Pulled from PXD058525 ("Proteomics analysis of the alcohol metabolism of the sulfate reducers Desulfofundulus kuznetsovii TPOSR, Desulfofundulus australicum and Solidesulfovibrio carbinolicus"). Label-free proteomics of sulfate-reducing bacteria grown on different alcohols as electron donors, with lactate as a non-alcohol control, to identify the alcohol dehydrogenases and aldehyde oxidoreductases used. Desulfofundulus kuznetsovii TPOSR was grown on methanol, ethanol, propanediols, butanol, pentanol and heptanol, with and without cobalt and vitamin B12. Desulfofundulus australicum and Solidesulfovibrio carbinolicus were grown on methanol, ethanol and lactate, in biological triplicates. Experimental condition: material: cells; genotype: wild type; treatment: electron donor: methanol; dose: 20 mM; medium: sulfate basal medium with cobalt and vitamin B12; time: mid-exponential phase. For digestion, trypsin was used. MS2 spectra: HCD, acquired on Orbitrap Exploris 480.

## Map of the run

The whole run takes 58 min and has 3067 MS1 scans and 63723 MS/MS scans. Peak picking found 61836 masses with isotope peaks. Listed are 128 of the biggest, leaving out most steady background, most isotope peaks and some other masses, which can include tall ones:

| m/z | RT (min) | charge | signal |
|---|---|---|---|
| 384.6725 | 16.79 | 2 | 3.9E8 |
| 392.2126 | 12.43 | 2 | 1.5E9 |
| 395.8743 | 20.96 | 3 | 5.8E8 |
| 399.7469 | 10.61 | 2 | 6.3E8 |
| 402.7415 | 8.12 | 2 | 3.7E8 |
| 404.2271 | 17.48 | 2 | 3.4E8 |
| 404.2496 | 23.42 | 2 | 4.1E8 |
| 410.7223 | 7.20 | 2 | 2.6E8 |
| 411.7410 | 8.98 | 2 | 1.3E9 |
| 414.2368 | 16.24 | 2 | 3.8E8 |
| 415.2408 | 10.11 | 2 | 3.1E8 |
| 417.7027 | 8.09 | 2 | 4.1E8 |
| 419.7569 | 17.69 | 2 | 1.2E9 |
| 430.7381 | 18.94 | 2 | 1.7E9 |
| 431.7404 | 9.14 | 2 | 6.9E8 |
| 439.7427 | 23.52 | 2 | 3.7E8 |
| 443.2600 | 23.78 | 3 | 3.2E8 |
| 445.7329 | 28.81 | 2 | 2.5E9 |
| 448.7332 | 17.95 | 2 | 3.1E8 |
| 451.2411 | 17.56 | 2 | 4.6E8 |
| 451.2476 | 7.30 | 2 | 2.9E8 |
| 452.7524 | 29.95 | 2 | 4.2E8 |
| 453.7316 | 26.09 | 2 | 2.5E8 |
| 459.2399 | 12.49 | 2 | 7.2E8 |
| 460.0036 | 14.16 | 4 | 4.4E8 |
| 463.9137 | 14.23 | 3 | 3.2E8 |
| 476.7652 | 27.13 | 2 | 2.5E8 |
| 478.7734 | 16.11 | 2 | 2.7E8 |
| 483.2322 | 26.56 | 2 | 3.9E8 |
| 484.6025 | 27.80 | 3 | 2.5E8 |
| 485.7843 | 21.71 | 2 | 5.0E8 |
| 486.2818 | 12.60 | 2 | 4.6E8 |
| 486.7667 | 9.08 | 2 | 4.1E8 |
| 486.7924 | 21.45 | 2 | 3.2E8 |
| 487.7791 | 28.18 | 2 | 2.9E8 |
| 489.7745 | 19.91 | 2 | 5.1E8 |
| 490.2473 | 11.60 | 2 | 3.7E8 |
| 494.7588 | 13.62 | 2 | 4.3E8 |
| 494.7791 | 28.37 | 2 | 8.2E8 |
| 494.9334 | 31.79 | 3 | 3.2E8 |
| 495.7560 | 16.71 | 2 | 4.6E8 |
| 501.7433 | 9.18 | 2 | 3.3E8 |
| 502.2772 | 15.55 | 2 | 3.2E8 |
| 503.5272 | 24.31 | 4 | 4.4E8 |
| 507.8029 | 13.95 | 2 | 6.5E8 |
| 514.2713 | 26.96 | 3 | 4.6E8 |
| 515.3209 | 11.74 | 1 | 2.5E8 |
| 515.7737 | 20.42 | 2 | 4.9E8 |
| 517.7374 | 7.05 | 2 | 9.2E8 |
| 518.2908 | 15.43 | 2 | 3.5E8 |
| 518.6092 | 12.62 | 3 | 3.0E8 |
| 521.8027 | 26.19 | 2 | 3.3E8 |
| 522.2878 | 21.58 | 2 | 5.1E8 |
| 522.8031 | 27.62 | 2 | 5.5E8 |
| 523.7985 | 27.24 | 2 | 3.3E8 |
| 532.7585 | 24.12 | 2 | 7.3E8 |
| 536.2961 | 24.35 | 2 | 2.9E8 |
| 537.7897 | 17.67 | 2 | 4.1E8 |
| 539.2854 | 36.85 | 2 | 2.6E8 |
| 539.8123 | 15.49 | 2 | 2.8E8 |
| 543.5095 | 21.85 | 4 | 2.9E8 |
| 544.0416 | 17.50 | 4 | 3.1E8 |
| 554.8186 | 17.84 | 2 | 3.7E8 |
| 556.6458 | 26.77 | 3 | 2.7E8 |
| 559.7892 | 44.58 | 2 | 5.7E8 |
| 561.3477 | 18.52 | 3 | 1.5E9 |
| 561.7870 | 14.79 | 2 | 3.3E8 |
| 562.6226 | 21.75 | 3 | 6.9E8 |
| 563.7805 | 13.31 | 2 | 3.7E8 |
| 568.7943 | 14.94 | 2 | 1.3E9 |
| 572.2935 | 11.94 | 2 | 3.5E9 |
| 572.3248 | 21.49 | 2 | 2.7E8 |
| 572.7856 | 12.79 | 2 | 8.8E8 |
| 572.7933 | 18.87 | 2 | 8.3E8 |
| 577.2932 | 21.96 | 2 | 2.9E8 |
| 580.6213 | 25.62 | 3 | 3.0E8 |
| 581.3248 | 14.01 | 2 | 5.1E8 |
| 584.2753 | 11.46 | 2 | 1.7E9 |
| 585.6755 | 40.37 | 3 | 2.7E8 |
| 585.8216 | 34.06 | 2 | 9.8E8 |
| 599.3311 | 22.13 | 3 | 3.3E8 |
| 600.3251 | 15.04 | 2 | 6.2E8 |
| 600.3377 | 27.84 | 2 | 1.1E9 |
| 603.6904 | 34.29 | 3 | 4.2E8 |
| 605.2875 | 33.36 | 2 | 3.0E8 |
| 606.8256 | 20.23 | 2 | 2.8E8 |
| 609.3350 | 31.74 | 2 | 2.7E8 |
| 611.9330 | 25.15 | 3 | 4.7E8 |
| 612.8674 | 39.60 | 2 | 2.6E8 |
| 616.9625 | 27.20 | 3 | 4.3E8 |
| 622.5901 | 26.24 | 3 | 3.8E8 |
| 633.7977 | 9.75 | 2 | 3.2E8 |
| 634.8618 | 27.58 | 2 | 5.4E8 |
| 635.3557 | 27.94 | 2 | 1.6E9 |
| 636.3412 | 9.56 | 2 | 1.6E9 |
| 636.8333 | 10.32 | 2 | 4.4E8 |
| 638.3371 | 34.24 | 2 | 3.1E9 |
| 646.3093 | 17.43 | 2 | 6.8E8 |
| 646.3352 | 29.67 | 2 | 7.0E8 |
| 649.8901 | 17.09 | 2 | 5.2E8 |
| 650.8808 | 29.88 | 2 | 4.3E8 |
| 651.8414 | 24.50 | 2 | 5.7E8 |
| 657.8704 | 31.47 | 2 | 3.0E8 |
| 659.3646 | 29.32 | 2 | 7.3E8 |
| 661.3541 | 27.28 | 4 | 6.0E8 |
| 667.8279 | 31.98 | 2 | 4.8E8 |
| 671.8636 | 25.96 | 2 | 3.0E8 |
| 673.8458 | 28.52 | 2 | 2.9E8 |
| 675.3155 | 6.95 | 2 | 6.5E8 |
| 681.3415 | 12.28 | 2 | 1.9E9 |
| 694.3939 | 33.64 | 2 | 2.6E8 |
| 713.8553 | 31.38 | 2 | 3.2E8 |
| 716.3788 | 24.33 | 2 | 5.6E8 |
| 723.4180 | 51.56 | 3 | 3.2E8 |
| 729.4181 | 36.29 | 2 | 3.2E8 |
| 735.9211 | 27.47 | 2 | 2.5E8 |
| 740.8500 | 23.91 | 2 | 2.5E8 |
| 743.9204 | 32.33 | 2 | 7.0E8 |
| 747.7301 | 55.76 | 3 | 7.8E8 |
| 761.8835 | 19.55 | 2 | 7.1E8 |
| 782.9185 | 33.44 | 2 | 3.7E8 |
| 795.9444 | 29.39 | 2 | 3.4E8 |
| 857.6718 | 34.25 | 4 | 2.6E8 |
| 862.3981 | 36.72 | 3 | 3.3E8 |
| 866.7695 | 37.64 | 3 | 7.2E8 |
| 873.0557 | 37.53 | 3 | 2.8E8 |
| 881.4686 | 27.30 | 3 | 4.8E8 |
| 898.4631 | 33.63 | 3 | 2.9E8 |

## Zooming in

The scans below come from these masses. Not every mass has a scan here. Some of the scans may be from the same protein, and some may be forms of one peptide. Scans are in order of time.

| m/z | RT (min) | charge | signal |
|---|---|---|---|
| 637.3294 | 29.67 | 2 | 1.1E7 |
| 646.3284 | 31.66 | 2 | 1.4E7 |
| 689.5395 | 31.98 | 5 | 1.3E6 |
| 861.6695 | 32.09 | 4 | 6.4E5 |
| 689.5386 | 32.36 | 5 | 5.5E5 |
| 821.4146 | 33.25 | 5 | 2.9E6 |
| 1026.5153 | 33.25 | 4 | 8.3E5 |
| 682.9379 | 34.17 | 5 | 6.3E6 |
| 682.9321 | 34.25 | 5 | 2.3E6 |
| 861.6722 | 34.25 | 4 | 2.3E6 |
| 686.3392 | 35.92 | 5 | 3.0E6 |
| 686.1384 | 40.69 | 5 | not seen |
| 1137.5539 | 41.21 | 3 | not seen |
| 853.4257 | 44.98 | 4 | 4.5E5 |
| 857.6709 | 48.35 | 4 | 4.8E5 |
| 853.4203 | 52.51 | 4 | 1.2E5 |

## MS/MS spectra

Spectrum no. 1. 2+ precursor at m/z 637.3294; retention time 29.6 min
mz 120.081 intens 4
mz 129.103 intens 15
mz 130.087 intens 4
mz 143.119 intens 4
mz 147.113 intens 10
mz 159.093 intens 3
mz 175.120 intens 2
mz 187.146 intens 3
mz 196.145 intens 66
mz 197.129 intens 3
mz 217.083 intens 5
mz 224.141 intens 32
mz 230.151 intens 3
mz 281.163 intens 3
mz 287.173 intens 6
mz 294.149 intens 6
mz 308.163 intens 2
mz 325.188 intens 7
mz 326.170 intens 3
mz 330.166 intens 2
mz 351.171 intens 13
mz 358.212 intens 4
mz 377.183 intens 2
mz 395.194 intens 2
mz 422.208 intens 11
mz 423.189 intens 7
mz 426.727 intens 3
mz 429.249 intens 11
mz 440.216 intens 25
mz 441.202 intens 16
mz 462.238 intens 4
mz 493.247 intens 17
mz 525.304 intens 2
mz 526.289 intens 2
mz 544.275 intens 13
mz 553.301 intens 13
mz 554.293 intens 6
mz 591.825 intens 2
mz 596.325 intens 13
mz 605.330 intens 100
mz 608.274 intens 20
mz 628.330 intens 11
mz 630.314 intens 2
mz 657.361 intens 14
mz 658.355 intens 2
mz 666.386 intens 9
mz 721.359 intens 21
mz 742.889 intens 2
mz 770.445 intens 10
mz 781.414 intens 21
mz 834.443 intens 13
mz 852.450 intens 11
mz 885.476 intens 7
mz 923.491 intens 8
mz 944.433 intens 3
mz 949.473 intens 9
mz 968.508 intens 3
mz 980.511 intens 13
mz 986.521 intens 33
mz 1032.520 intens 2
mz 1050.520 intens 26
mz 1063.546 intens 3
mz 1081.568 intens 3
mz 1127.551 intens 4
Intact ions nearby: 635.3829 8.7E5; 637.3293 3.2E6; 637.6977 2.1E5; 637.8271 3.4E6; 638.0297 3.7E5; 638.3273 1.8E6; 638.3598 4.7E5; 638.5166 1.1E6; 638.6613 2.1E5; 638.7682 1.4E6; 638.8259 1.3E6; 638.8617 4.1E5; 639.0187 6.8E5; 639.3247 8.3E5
Possible sequences: none found

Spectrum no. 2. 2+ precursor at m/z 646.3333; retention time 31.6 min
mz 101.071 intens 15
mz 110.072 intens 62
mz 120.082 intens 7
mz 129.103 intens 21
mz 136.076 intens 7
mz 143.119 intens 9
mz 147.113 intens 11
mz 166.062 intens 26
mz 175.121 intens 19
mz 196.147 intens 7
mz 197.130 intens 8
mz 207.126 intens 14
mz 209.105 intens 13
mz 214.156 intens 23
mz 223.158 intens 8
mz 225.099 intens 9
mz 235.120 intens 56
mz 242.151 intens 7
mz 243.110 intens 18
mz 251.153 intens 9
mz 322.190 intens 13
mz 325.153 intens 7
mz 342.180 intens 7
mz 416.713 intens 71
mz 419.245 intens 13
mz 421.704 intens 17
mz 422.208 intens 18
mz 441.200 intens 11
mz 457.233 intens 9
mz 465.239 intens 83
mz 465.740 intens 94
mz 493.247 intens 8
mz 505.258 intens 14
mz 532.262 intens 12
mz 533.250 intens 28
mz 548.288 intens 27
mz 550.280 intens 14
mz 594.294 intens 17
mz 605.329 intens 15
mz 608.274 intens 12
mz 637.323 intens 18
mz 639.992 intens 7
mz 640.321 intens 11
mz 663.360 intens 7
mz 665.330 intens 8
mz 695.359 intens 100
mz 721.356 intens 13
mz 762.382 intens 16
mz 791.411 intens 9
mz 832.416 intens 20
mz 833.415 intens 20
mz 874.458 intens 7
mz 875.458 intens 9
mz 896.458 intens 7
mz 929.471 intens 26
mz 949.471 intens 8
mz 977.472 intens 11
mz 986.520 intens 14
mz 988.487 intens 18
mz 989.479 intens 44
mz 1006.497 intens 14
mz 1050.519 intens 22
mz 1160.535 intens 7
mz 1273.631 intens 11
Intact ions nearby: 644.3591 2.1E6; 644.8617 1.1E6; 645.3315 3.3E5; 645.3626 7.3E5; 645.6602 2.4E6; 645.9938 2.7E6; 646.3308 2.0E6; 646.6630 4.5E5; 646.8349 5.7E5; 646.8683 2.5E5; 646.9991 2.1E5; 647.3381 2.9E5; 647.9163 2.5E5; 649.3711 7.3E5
Possible sequences:
1) QITDLLDAAGM(ox)K (prob. 0.90)
From: L-threonine dehydrogenase (C3Y92_00550, A0A4P6HFU0, Solidesulfovibrio carbinolicus)
Assignments: [(147.113, "y1"), (422.208, "y4"), (493.247, "y5"), (608.274, "y6"), (721.356, "y7"), (949.471, "y9"), (1050.519, "y10"), (242.151, "b2"), (129.103, "y1-H2O"), (986.520, "y10-CH4SO"), (441.200, "b4-NH3"), (101.071, "a1"), (214.156, "a2"), (637.323, "precursor-H2O²⁺")]
Likely also present: QNVAHLLDDPHFELMR [z=3] - y1 175.121, b2 243.110, b3 342.180, y3 419.245, y4 548.288, b5 550.280, b6 663.360, y5 695.359, y6 832.416, y7 929.471, b9 1006.497

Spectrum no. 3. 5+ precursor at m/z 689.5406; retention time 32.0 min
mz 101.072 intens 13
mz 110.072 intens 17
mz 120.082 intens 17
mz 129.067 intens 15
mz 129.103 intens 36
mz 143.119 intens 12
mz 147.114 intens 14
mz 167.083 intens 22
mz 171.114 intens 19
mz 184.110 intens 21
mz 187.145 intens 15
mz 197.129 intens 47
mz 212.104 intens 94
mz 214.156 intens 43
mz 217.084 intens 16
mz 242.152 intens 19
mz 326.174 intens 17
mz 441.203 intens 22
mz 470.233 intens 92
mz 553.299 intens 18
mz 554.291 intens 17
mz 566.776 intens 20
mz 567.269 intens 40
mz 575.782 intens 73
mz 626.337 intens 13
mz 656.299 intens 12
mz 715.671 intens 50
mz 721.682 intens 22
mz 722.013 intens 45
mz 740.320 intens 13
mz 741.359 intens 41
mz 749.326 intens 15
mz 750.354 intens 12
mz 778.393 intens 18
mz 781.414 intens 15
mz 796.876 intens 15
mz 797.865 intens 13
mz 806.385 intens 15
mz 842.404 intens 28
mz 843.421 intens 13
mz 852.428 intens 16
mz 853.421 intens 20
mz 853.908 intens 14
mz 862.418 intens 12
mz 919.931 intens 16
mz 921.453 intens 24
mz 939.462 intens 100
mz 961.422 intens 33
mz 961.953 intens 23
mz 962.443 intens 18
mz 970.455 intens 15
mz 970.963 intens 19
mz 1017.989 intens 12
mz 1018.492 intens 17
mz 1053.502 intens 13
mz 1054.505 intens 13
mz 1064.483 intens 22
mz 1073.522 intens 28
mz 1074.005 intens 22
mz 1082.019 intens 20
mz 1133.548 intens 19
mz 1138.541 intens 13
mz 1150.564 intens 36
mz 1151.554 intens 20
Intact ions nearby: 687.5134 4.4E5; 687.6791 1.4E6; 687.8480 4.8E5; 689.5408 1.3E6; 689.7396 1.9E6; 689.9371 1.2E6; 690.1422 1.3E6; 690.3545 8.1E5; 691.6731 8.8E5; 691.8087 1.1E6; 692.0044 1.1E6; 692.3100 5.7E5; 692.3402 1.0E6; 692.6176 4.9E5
Possible sequences:
1) QITDLLDAAGM(ox)KYHVYDETIPNPTDENVHK (prob. 0.90)
From: L-threonine dehydrogenase (C3Y92_00550, A0A4P6HFU0, Solidesulfovibrio carbinolicus)
Assignments: [(147.114, "y1"), (626.337, "y5"), (741.359, "y6"), (842.404, "y7"), (939.462, "y8"), (470.233, "y8²⁺"), (1053.502, "y9"), (1150.564, "y10"), (575.782, "y10²⁺"), (242.152, "b2"), (129.103, "y1-H2O"), (921.453, "y8-H2O"), (1133.548, "y10-NH3"), (566.776, "y10-H2O²⁺"), (567.269, "y10-NH3²⁺"), (326.174, "b3-NH3"), (441.203, "b4-NH3"), (553.299, "b5-H2O"), (554.291, "b5-NH3"), (781.414, "b7-H2O"), (778.393, "b14-H2O²⁺"), (1082.019, "b19-H2O²⁺"), (101.072, "a1"), (214.156, "a2"), (129.067, "internal-AG"), (184.110, "internal-PN-CO"), (212.104, "internal-PN"), (217.084, "internal-TD"), (656.299, "internal-PTDENV"), (110.072, "imm. H"), (1054.505, "y9 13C")]

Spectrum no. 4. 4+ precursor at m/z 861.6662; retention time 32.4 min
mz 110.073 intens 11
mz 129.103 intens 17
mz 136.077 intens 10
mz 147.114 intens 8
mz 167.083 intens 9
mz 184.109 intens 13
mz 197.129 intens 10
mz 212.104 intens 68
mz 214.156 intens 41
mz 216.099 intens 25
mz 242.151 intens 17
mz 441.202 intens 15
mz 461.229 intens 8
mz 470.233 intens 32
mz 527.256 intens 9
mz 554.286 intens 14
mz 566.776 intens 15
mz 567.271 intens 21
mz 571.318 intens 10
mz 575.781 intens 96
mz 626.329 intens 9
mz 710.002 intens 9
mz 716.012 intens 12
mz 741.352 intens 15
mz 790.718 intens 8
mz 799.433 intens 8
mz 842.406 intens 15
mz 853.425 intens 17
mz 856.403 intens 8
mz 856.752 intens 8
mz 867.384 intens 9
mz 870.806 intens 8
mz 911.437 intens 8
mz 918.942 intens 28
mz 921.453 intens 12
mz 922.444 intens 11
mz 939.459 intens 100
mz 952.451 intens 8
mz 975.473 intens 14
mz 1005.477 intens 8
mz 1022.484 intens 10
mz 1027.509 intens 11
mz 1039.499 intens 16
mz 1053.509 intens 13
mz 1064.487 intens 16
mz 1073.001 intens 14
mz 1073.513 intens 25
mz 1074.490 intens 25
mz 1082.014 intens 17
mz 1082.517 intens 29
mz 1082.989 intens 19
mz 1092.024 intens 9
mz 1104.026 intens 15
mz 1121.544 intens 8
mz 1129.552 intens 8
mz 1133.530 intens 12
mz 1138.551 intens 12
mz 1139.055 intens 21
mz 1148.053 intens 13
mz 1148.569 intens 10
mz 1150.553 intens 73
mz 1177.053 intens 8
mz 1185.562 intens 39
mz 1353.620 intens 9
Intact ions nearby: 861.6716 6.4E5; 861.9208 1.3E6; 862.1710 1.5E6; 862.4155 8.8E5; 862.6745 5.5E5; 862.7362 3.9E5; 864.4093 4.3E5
Same neutral mass as scan 3, at another charge and at about the same time. Recurring here: that scan's y5, y6, y7, y8, y8²⁺, y9, y10 and y10²⁺.
Possible sequences:
1) QITDLLDAAGM(ox)KYHVYDETIPNPTDENVHK (prob. 0.90)
From: L-threonine dehydrogenase (C3Y92_00550, A0A4P6HFU0, Solidesulfovibrio carbinolicus)
Assignments: [(147.114, "y1"), (626.329, "y5"), (741.352, "y6"), (842.406, "y7"), (939.459, "y8"), (470.233, "y8²⁺"), (1053.509, "y9"), (527.256, "y9²⁺"), (1150.553, "y10"), (575.781, "y10²⁺"), (242.151, "b2"), (571.318, "b5"), (799.433, "b7"), (129.103, "y1-H2O"), (921.453, "y8-H2O"), (922.444, "y8-NH3"), (461.229, "y8-H2O²⁺"), (1133.530, "y10-NH3"), (566.776, "y10-H2O²⁺"), (567.271, "y10-NH3²⁺"), (441.202, "b4-NH3"), (554.286, "b5-NH3"), (853.425, "b8-NH3"), (1082.014, "b19-H2O²⁺"), (1082.517, "b19-NH3²⁺"), (1138.551, "b20-H2O²⁺"), (1139.055, "b20-NH3²⁺"), (214.156, "a2"), (184.109, "internal-PN-CO"), (212.104, "internal-PN"), (110.073, "imm. H"), (136.077, "imm. Y")]

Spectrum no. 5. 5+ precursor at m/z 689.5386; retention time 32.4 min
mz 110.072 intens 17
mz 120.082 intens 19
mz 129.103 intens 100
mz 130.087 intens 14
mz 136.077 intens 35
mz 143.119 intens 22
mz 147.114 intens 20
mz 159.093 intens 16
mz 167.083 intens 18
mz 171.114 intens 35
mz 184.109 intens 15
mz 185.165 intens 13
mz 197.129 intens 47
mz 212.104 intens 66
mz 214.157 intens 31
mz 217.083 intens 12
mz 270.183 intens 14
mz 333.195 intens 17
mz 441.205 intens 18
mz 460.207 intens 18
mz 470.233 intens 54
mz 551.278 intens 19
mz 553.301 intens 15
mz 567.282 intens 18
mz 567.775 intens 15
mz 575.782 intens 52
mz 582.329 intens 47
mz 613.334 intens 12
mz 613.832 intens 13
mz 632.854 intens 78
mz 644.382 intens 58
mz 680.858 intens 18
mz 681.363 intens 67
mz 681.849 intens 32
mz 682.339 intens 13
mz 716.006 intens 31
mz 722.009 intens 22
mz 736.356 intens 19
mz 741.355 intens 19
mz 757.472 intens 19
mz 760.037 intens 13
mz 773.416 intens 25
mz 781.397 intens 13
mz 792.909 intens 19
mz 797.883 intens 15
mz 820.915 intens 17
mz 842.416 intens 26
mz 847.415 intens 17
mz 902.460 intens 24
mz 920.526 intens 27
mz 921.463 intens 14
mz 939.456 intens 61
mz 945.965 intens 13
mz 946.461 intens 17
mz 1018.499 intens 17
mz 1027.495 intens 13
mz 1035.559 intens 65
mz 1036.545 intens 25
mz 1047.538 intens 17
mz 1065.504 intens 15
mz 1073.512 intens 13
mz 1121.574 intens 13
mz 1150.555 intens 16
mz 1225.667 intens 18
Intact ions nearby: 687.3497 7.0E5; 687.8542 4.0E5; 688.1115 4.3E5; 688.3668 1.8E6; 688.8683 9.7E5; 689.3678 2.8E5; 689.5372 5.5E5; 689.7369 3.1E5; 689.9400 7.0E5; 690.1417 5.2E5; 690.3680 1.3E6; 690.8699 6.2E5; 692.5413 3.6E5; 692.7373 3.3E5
Same precursor as scan 3 and at about the same time. Recurring here: that scan's y1, y6, y8, y8²⁺, y10 and y10²⁺.
Possible sequences:
1) QITDLLDAAGM(ox)KYHVYDETIPNPTDENVHK (prob. 0.60)
From: L-threonine dehydrogenase (C3Y92_00550, A0A4P6HFU0, Solidesulfovibrio carbinolicus), if the peptide is right
Assignments: [(147.114, "y1"), (741.355, "y6"), (939.456, "y8"), (470.233, "y8²⁺"), (1150.555, "y10"), (575.782, "y10²⁺"), (129.103, "y1-H2O"), (130.087, "y1-NH3"), (441.205, "b4-NH3"), (553.301, "b5-H2O"), (214.157, "a2"), (110.072, "imm. H"), (136.077, "imm. Y")]
Likely also present: DTKDYLPLTWK [z=2] - b2 217.083, y2 333.195, b4 460.207, y5 644.382, b6 736.356, y7 920.526, y8 1035.559, b9 1047.538

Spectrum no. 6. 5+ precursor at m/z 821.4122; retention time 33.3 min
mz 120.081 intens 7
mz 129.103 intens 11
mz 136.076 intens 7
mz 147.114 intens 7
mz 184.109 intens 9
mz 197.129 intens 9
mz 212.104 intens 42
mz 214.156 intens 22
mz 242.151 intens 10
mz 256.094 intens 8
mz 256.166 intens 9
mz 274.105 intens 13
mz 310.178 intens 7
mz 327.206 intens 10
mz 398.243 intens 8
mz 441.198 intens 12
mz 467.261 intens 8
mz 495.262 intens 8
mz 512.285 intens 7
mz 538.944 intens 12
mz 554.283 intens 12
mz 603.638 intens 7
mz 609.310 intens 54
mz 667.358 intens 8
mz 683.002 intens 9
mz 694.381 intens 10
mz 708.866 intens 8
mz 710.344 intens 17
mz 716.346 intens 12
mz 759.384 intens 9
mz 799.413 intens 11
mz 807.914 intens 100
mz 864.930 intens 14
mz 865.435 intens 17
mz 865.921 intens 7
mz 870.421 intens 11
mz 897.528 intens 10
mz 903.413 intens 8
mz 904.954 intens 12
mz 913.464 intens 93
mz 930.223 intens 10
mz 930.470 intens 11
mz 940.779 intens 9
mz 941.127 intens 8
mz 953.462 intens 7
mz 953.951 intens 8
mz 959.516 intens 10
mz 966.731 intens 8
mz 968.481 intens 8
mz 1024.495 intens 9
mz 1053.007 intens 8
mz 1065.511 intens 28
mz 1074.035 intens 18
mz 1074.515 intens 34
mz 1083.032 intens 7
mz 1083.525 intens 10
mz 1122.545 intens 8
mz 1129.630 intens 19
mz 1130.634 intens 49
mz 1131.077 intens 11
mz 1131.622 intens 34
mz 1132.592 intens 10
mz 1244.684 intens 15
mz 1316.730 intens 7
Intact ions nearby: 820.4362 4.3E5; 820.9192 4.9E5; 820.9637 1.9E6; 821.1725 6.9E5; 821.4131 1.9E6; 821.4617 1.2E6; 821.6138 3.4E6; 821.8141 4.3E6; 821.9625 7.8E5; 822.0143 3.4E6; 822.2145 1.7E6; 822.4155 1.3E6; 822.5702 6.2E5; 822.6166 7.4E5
Possible sequences:
1) QITDLLDAAGMKYHVYDETIPNPTDENVHKGVEVYK (prob. 0.90)
From: L-threonine dehydrogenase (C3Y92_00550, A0A4P6HFU0, Solidesulfovibrio carbinolicus)
Assignments: [(147.114, "y1"), (310.178, "y2"), (694.381, "y6"), (708.866, "y12²⁺"), (759.384, "y13²⁺"), (807.914, "y14²⁺"), (538.944, "y14³⁺"), (864.930, "y15²⁺"), (913.464, "y16²⁺"), (609.310, "y16³⁺"), (242.151, "b2"), (799.413, "b7"), (1083.032, "b19²⁺"), (129.103, "y1-H2O"), (904.954, "y16-NH3²⁺"), (441.198, "b4-NH3"), (554.283, "b5-NH3"), (1074.515, "b19-NH3²⁺"), (214.156, "a2"), (184.109, "internal-PN-CO"), (212.104, "internal-PN"), (136.076, "imm. Y"), (865.435, "y15²⁺ 13C"), (1083.525, "b19²⁺ 13C")]

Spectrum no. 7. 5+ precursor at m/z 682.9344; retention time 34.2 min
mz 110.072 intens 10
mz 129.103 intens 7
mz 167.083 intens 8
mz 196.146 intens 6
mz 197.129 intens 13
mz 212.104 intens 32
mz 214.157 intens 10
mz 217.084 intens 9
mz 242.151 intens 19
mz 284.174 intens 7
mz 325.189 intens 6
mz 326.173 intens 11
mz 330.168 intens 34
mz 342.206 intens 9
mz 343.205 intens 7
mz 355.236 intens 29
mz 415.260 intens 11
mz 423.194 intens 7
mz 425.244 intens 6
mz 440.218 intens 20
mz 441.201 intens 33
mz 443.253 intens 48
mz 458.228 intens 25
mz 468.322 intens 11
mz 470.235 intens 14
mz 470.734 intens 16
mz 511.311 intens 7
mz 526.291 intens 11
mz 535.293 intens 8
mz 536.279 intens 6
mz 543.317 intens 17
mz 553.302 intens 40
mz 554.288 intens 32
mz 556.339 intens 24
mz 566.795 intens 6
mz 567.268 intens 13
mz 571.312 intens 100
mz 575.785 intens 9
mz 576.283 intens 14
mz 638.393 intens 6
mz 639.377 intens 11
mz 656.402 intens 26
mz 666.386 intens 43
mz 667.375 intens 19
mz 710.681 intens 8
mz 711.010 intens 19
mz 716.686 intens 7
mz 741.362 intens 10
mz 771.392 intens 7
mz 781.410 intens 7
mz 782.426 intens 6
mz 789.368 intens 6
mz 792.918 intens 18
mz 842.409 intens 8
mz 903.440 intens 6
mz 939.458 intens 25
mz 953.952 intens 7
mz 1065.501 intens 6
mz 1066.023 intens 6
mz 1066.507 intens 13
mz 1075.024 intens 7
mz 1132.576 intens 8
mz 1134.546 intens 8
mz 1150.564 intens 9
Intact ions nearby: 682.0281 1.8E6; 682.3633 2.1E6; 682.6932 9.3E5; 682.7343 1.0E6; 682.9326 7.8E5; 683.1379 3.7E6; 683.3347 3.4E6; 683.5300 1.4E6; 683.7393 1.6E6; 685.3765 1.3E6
Against scan 4, this peptide measures about 33.00 Da lighter. Recurring here: that scan's y6, y7, y8, y8²⁺, y10 and y10²⁺.
Possible sequences:
1) (pyro)-QITDLLDAAGMKYHVYDETIPNPTDENVHK (prob. 0.90)
From: L-threonine dehydrogenase (C3Y92_00550, A0A4P6HFU0, Solidesulfovibrio carbinolicus)
Assignments: [(284.174, "y2"), (741.362, "y6"), (842.409, "y7"), (939.458, "y8"), (470.235, "y8²⁺"), (1150.564, "y10"), (575.785, "y10²⁺"), (326.173, "b3"), (441.201, "b4"), (554.288, "b5"), (667.375, "b6"), (716.686, "b19³⁺"), (129.103, "y1-H2O"), (567.268, "y10-NH3²⁺"), (423.194, "b4-H2O"), (536.279, "b5-H2O"), (1065.501, "b19-H2O²⁺"), (197.129, "a2"), (526.291, "a5"), (639.377, "a6"), (325.189, "internal-IPN"), (330.168, "internal-ITD"), (342.206, "internal-DLL"), (443.253, "internal-ITDL"), (110.072, "imm. H"), (470.734, "y8²⁺ 13C")]

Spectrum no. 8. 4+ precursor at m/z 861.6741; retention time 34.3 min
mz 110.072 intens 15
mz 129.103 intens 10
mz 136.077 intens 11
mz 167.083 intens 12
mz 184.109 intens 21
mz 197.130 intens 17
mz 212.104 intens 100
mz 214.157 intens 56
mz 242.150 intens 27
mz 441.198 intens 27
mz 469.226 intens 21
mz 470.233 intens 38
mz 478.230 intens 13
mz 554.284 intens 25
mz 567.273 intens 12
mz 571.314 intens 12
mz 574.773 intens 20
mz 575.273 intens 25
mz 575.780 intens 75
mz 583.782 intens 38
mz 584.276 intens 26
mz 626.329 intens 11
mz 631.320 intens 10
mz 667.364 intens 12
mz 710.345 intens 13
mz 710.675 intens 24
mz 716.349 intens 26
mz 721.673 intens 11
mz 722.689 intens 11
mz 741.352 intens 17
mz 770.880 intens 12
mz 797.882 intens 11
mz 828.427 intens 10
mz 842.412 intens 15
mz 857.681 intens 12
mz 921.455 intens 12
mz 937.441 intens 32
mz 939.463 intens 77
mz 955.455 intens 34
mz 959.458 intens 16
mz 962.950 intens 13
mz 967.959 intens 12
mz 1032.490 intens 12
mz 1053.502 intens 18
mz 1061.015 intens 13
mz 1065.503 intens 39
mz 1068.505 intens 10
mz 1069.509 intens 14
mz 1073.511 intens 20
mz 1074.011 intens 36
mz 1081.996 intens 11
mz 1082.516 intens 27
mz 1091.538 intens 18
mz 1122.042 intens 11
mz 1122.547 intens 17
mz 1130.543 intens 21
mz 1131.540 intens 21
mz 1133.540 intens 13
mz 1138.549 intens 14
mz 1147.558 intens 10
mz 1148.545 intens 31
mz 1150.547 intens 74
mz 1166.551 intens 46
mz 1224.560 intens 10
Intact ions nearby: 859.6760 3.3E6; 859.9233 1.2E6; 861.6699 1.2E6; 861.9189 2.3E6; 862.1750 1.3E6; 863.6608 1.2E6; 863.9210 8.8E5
The same neutral mass as scan 3, in a different charge state, but 2 min later. Shared peaks include that scan's y5, y6, y7, y8, y8²⁺, y9, y10 and y10²⁺.
Possible sequences:
1) QITDLLDAAGM(ox)KYHVYDETIPNPTDENVHK (prob. 0.90)
From: L-threonine dehydrogenase (C3Y92_00550, A0A4P6HFU0, Solidesulfovibrio carbinolicus)
Assignments: [(626.329, "y5"), (741.352, "y6"), (842.412, "y7"), (939.463, "y8"), (470.233, "y8²⁺"), (1053.502, "y9"), (1150.547, "y10"), (575.780, "y10²⁺"), (242.150, "b2"), (571.314, "b5"), (1147.558, "b20²⁺"), (129.103, "y1-H2O"), (921.455, "y8-H2O"), (1133.540, "y10-NH3"), (567.273, "y10-NH3²⁺"), (441.198, "b4-NH3"), (554.284, "b5-NH3"), (667.364, "b6-NH3"), (710.345, "b13-NH3²⁺"), (828.427, "b15-NH3²⁺"), (1081.996, "b19-H2O²⁺"), (1082.516, "b19-NH3²⁺"), (1138.549, "b20-H2O²⁺"), (214.157, "a2"), (184.109, "internal-PN-CO"), (212.104, "internal-PN"), (110.072, "imm. H"), (136.077, "imm. Y")]

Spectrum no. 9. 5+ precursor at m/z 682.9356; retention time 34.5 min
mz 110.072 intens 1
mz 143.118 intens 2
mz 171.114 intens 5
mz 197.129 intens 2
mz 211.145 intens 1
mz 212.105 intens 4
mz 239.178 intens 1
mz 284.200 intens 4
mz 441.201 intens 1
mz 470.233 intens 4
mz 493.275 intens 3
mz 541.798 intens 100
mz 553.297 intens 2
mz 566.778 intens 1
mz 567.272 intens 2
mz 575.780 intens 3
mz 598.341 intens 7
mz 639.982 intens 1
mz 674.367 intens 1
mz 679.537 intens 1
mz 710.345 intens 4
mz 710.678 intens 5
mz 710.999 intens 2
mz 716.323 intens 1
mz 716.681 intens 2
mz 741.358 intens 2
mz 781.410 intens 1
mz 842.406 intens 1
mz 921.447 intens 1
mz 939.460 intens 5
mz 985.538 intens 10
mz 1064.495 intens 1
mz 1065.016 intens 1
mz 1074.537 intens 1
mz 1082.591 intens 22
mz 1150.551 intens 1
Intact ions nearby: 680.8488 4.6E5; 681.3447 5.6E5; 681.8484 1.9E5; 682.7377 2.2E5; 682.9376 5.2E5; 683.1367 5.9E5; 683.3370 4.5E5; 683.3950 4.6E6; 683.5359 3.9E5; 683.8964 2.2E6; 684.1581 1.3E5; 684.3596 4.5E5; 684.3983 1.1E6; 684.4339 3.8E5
The same precursor as scan 7 and at about the same time. The peaks in common include that scan's b4, b19³⁺, y6, y7, y8, y8²⁺, y10 and y10²⁺.
Possible sequences:
1) (pyro)-QITDLLDAAGMKYHVYDETIPNPTDENVHK (prob. 0.60)
From: L-threonine dehydrogenase (C3Y92_00550, A0A4P6HFU0, Solidesulfovibrio carbinolicus), if the peptide is right
Assignments: [(741.358, "y6"), (842.406, "y7"), (939.460, "y8"), (470.233, "y8²⁺"), (1150.551, "y10"), (575.780, "y10²⁺"), (441.201, "b4"), (639.982, "b17³⁺"), (716.681, "b19³⁺"), (921.447, "y8-H2O"), (566.778, "y10-H2O²⁺"), (567.272, "y10-NH3²⁺"), (197.129, "a2"), (110.072, "imm. H")]

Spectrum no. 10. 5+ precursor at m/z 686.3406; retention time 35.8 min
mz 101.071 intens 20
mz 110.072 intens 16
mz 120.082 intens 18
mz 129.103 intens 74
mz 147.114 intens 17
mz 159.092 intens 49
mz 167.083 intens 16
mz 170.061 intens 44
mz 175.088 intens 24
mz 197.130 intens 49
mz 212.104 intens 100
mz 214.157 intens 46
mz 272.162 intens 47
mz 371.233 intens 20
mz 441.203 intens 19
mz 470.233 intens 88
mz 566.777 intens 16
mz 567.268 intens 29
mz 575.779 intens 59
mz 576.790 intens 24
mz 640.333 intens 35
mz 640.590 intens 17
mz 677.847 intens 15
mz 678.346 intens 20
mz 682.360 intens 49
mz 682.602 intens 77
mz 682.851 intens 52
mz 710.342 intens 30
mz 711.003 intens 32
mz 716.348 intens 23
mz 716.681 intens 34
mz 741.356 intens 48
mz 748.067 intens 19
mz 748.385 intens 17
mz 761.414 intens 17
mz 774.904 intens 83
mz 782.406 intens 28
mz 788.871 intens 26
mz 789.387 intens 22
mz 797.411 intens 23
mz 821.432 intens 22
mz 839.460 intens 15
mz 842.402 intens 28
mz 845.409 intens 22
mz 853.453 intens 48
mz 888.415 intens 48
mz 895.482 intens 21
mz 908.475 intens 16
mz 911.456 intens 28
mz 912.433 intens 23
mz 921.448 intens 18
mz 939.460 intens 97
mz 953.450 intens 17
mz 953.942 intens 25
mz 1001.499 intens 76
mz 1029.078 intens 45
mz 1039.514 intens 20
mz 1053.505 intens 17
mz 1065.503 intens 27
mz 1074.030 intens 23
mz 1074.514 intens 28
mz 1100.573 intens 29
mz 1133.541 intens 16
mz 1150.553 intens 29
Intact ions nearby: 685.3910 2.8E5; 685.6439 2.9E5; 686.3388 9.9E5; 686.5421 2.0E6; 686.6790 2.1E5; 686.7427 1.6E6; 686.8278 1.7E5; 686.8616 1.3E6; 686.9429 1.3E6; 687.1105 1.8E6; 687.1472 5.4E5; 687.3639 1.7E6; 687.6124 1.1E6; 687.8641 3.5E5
Relative to scan 4, this peptide measures about 15.97 Da lighter. Recurring here: that scan's y1, y6, y7, y8, y8²⁺, y9, y10 and y10²⁺.
Possible sequences:
1) QITDLLDAAGMKYHVYDETIPNPTDENVHK (prob. 0.60)
From: L-threonine dehydrogenase (C3Y92_00550, A0A4P6HFU0, Solidesulfovibrio carbinolicus), if the peptide is right
Assignments: [(147.114, "y1"), (741.356, "y6"), (842.402, "y7"), (939.460, "y8"), (470.233, "y8²⁺"), (1053.505, "y9"), (1150.553, "y10"), (575.779, "y10²⁺"), (682.851, "y12²⁺"), (129.103, "y1-H2O"), (921.448, "y8-H2O"), (1133.541, "y10-NH3"), (566.777, "y10-H2O²⁺"), (567.268, "y10-NH3²⁺"), (441.203, "b4-NH3"), (782.406, "b7-NH3"), (1074.030, "b19-H2O²⁺"), (1074.514, "b19-NH3²⁺"), (101.071, "a1"), (214.157, "a2"), (110.072, "imm. H")]
Likely also present: TGLVIDAYFSGTK [z=2] - b3 272.162, b4 371.233, y8 888.415, y9 1001.499, y10 1100.573

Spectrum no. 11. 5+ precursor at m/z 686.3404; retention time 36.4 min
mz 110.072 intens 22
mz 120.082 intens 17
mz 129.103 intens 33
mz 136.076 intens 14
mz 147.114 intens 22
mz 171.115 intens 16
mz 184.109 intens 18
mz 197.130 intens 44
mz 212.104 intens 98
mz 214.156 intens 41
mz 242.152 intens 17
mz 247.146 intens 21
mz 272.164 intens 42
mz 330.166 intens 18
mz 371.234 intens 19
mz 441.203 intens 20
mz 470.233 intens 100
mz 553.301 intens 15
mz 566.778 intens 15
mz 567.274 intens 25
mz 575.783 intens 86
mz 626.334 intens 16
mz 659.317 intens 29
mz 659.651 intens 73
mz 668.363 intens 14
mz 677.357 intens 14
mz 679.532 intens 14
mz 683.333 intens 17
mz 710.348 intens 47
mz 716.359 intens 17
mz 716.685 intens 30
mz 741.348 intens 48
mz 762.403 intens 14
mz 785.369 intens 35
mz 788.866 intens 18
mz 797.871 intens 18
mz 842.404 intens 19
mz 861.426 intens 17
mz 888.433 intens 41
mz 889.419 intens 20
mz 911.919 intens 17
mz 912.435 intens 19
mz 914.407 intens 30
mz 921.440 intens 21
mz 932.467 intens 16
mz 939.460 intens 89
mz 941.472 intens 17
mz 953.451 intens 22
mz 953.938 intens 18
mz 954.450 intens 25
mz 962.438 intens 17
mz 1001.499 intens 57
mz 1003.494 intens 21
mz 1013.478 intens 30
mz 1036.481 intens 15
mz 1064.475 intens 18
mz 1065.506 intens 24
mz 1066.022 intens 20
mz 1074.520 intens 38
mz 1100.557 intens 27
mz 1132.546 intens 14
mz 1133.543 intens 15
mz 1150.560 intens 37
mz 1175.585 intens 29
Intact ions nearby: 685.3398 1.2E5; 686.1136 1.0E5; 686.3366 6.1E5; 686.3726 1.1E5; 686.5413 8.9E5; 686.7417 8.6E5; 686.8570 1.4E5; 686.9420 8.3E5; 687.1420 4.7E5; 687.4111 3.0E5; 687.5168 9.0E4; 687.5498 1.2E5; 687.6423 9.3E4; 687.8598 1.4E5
Against scan 4, this peptide measures about 15.97 Da lighter. Recurring here: that scan's b2, y1, y5, y7, y8, y8²⁺, y10 and y10²⁺.
Possible sequences:
1) QITDLLDAAGMKYHVYDETIPNPTDENVHK (prob. 0.60)
From: L-threonine dehydrogenase (C3Y92_00550, A0A4P6HFU0, Solidesulfovibrio carbinolicus), if the peptide is right
Assignments: [(147.114, "y1"), (626.334, "y5"), (842.404, "y7"), (939.460, "y8"), (470.233, "y8²⁺"), (1150.560, "y10"), (575.783, "y10²⁺"), (1100.557, "y29³⁺"), (242.152, "b2"), (129.103, "y1-H2O"), (921.440, "y8-H2O"), (1036.481, "y9-NH3"), (1132.546, "y10-H2O"), (1133.543, "y10-NH3"), (566.778, "y10-H2O²⁺"), (567.274, "y10-NH3²⁺"), (441.203, "b4-NH3"), (553.301, "b5-H2O"), (1074.520, "b19-NH3²⁺"), (214.156, "a2"), (330.166, "internal-ITD"), (110.072, "imm. H"), (136.076, "imm. Y")]

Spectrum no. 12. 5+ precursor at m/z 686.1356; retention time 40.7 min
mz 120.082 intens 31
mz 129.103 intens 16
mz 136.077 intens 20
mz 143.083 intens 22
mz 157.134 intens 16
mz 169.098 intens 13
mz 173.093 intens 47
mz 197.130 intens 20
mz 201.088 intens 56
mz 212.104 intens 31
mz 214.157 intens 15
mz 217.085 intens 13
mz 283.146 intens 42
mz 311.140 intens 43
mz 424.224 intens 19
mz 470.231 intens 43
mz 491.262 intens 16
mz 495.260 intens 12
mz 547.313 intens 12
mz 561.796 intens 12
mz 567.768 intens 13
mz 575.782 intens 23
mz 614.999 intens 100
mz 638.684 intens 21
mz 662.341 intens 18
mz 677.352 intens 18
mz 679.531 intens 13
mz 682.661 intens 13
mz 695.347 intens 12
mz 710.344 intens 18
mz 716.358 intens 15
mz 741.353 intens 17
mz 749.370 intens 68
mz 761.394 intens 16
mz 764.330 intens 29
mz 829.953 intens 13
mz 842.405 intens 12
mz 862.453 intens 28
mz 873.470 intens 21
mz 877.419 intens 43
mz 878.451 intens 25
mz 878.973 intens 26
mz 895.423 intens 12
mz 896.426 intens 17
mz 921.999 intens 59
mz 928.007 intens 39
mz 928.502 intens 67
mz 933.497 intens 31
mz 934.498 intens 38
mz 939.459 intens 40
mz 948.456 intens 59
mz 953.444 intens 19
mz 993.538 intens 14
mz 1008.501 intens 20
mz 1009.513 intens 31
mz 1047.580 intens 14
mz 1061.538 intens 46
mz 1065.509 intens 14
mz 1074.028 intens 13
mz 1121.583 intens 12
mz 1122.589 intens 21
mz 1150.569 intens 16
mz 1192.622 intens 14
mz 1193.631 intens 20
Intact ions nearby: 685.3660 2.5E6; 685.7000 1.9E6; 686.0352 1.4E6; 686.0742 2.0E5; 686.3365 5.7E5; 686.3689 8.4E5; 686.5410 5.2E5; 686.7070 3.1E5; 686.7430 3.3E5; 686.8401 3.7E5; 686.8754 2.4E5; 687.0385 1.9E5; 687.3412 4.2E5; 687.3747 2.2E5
Compared with scan 7, the neutral mass is about 16.01 Da heavier. Recurring here: that scan's y6, y7, y8, y8²⁺, y10 and y10²⁺.
Possible sequences:
1) (pyro)-QITDLLDAAGM(ox)KYHVYDETIPNPTDENVHK (prob. 0.60)
From: L-threonine dehydrogenase (C3Y92_00550, A0A4P6HFU0, Solidesulfovibrio carbinolicus), if the peptide is right
Assignments: [(741.353, "y6"), (842.405, "y7"), (939.459, "y8"), (470.231, "y8²⁺"), (1150.569, "y10"), (575.782, "y10²⁺"), (710.344, "b13²⁺"), (129.103, "y1-H2O"), (877.419, "y15-H2O²⁺"), (197.130, "a2"), (136.077, "imm. Y")]
Likely also present: AEVDTEHLLLALSDSDVVK [z=3] - b2 201.088, y5 547.313, y6 662.341, y7 749.370, y8 862.453, b8 895.423, y9 933.497, b9 1008.501, b10 1121.583, b11 1192.622

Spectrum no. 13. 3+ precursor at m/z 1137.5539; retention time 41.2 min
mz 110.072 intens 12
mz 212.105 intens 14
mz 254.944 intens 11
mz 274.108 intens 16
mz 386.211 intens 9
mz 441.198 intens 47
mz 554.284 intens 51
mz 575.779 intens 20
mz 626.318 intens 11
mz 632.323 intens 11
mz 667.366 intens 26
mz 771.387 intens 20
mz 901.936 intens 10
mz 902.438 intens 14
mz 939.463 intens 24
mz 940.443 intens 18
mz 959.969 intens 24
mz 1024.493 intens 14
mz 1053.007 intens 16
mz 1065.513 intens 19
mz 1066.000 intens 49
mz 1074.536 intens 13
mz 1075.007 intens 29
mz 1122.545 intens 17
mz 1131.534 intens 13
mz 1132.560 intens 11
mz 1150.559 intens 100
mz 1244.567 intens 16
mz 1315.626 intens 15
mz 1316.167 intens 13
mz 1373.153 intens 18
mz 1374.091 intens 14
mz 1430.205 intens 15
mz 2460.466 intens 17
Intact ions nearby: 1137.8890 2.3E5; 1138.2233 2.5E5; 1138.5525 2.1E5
The same neutral mass as scan 7, in a different charge state, but 7 min later. Shared peaks include scan 7's b4, b5, b6, y8, y10 and y10²⁺.
Possible sequences:
1) (pyro)-QITDLLDAAGMKYHVYDETIPNPTDENVHK (prob. 0.90)
From: L-threonine dehydrogenase (C3Y92_00550, A0A4P6HFU0, Solidesulfovibrio carbinolicus)
Assignments: [(626.318, "y5"), (939.463, "y8"), (1150.559, "y10"), (575.779, "y10²⁺"), (632.323, "y11²⁺"), (441.198, "b4"), (554.284, "b5"), (667.366, "b6"), (901.936, "b16²⁺"), (1132.560, "y10-H2O"), (1065.513, "b19-H2O²⁺"), (1066.000, "b19-NH3²⁺"), (1122.545, "b20-NH3²⁺"), (1131.534, "precursor-H2O³⁺"), (212.105, "internal-PN"), (110.072, "imm. H"), (902.438, "b16²⁺ 13C")]

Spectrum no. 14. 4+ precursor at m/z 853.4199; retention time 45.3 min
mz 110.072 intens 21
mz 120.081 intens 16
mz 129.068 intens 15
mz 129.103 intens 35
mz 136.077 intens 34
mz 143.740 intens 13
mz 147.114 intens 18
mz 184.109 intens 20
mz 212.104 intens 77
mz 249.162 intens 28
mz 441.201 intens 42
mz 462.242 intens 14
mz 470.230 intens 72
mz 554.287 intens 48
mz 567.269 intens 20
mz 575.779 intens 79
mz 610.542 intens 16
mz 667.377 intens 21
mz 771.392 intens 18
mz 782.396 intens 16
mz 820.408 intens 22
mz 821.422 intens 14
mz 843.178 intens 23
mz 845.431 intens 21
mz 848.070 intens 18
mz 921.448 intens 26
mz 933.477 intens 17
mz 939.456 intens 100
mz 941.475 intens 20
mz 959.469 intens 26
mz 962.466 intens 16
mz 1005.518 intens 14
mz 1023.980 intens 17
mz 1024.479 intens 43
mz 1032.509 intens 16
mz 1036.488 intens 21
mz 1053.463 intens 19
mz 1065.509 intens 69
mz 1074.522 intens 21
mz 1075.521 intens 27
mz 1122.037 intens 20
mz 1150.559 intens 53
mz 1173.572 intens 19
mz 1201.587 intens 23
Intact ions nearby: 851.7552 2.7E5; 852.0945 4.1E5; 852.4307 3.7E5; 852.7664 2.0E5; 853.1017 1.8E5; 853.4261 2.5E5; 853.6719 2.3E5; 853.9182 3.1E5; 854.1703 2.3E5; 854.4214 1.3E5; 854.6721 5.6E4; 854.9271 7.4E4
The same neutral mass as scan 13, at another charge, but 4 min later. Recurring here: that scan's b4, b5, b6, y8, y10 and y10²⁺.
Possible sequences:
1) (pyro)-QITDLLDAAGMKYHVYDETIPNPTDENVHK (prob. 0.90)
From: L-threonine dehydrogenase (C3Y92_00550, A0A4P6HFU0, Solidesulfovibrio carbinolicus)
Assignments: [(147.114, "y1"), (939.456, "y8"), (470.230, "y8²⁺"), (1150.559, "y10"), (575.779, "y10²⁺"), (441.201, "b4"), (554.287, "b5"), (667.377, "b6"), (782.396, "b7"), (820.408, "b15²⁺"), (959.469, "b17²⁺"), (1023.980, "b18²⁺"), (1074.522, "b19²⁺"), (129.103, "y1-H2O"), (921.448, "y8-H2O"), (1036.488, "y9-NH3"), (567.269, "y10-NH3²⁺"), (1065.509, "b19-H2O²⁺"), (1122.037, "b20-H2O²⁺"), (129.068, "internal-AG"), (184.109, "internal-PN-CO"), (212.104, "internal-PN"), (110.072, "imm. H"), (136.077, "imm. Y")]

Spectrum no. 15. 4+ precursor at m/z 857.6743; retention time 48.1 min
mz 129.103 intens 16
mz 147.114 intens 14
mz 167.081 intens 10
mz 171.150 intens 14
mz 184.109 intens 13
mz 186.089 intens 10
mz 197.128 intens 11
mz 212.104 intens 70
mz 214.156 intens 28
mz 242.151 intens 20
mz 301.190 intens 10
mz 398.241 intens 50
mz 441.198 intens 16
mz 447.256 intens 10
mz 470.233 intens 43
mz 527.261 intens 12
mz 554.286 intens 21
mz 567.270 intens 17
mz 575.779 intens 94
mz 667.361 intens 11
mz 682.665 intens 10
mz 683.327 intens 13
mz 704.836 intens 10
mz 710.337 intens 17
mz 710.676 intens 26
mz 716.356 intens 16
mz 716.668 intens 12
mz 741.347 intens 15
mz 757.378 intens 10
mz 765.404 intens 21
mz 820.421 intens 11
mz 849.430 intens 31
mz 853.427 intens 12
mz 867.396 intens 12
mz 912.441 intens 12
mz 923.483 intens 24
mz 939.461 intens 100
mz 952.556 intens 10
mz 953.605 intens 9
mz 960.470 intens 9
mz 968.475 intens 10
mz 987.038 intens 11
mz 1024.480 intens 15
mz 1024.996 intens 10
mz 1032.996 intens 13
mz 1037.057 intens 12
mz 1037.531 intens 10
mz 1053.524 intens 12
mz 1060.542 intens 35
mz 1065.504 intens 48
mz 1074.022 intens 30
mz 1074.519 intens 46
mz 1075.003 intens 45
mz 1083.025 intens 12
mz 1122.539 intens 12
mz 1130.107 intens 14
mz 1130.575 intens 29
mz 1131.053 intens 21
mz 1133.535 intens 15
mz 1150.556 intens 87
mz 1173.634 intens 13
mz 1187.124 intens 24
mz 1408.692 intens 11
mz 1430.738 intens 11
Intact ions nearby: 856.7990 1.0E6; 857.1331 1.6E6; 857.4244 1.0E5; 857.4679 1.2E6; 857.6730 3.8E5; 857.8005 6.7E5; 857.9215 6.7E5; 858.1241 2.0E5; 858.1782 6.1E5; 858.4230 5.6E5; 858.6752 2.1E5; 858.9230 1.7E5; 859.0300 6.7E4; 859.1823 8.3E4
Against scan 4, this peptide measures about 15.97 Da lighter. The peaks in common include that scan's b2, y1, y6, y8, y8²⁺, y9²⁺, y10 and y10²⁺.
Possible sequences:
1) QITDLLDAAGMKYHVYDETIPNPTDENVHK (prob. 0.60)
From: L-threonine dehydrogenase (C3Y92_00550, A0A4P6HFU0, Solidesulfovibrio carbinolicus), if the peptide is right
Assignments: [(147.114, "y1"), (741.347, "y6"), (939.461, "y8"), (470.233, "y8²⁺"), (527.261, "y9²⁺"), (1150.556, "y10"), (575.779, "y10²⁺"), (242.151, "b2"), (1083.025, "b19²⁺"), (129.103, "y1-H2O"), (1133.535, "y10-NH3"), (567.270, "y10-NH3²⁺"), (441.198, "b4-NH3"), (554.286, "b5-NH3"), (667.361, "b6-NH3"), (923.483, "b9-H2O"), (820.421, "b15-NH3²⁺"), (1074.022, "b19-H2O²⁺"), (1074.519, "b19-NH3²⁺"), (1130.575, "b20-H2O²⁺"), (1131.053, "b20-NH3²⁺"), (214.156, "a2"), (853.427, "precursor-NH3⁴⁺"), (184.109, "internal-PN-CO"), (212.104, "internal-PN")]

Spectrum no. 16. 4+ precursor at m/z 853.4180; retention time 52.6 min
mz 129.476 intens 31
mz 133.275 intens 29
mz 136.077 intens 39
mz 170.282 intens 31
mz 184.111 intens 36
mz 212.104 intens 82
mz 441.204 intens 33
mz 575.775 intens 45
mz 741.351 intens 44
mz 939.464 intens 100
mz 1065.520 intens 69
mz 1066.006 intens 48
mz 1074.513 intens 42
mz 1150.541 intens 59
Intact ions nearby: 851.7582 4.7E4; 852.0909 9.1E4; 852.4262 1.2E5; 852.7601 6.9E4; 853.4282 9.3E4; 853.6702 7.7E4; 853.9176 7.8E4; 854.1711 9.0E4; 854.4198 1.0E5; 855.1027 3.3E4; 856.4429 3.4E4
The same neutral mass as scan 13, in a different charge state, but 11 min later. Recurring here: that scan's b4, y8, y10 and y10²⁺.
Possible sequences:
1) (pyro)-QITDLLDAAGMKYHVYDETIPNPTDENVHK (prob. 0.60)
From: L-threonine dehydrogenase (C3Y92_00550, A0A4P6HFU0, Solidesulfovibrio carbinolicus), if the peptide is right
Assignments: [(741.351, "y6"), (939.464, "y8"), (1150.541, "y10"), (575.775, "y10²⁺"), (441.204, "b4"), (1074.513, "b19²⁺"), (1066.006, "b19-NH3²⁺"), (184.111, "internal-PN-CO"), (212.104, "internal-PN"), (136.077, "imm. Y")]

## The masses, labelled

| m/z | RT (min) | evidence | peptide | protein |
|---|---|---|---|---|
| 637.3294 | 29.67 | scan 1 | unlabelled | - |
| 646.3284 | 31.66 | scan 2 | QITDLLDAAGM(ox)K | L-threonine dehydrogenase (A0A4P6HFU0) |
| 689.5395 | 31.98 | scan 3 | QITDLLDAAGM(ox)KYHVYDETIPNPTDENVHK | L-threonine dehydrogenase (A0A4P6HFU0) |
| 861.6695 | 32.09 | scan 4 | QITDLLDAAGM(ox)KYHVYDETIPNPTDENVHK | L-threonine dehydrogenase (A0A4P6HFU0) |
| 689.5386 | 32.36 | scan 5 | QITDLLDAAGM(ox)KYHVYDETIPNPTDENVHK (uncertain) | L-threonine dehydrogenase (A0A4P6HFU0), if the peptide is right |
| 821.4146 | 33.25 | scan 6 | QITDLLDAAGMKYHVYDETIPNPTDENVHKGVEVYK | L-threonine dehydrogenase (A0A4P6HFU0) |
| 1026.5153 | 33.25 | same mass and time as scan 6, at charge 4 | QITDLLDAAGMKYHVYDETIPNPTDENVHKGVEVYK | L-threonine dehydrogenase (A0A4P6HFU0) |
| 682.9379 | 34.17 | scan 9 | (pyro)-QITDLLDAAGMKYHVYDETIPNPTDENVHK (uncertain) | L-threonine dehydrogenase (A0A4P6HFU0), if the peptide is right |
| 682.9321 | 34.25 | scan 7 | (pyro)-QITDLLDAAGMKYHVYDETIPNPTDENVHK | L-threonine dehydrogenase (A0A4P6HFU0) |
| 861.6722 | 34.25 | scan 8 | QITDLLDAAGM(ox)KYHVYDETIPNPTDENVHK | L-threonine dehydrogenase (A0A4P6HFU0) |
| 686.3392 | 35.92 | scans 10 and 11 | QITDLLDAAGMKYHVYDETIPNPTDENVHK (uncertain) | L-threonine dehydrogenase (A0A4P6HFU0), if the peptide is right |
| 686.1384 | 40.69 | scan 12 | (pyro)-QITDLLDAAGM(ox)KYHVYDETIPNPTDENVHK (uncertain) | L-threonine dehydrogenase (A0A4P6HFU0), if the peptide is right |
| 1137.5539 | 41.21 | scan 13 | (pyro)-QITDLLDAAGMKYHVYDETIPNPTDENVHK | L-threonine dehydrogenase (A0A4P6HFU0) |
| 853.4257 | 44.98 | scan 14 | (pyro)-QITDLLDAAGMKYHVYDETIPNPTDENVHK | L-threonine dehydrogenase (A0A4P6HFU0) |
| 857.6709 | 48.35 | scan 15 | QITDLLDAAGMKYHVYDETIPNPTDENVHK (uncertain) | L-threonine dehydrogenase (A0A4P6HFU0), if the peptide is right |
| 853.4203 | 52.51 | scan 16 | (pyro)-QITDLLDAAGMKYHVYDETIPNPTDENVHK (uncertain) | L-threonine dehydrogenase (A0A4P6HFU0), if the peptide is right |

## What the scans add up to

- Scans 2, 3, 4, 6, 7, 8, 13 and 14: 3 peptides of L-threonine dehydrogenase (C3Y92_00550, A0A4P6HFU0, Solidesulfovibrio carbinolicus). These scans cover residues 54-89 of its 393 residues. Scans 5, 9, 10, 11, 12, 15 and 16 may belong here too.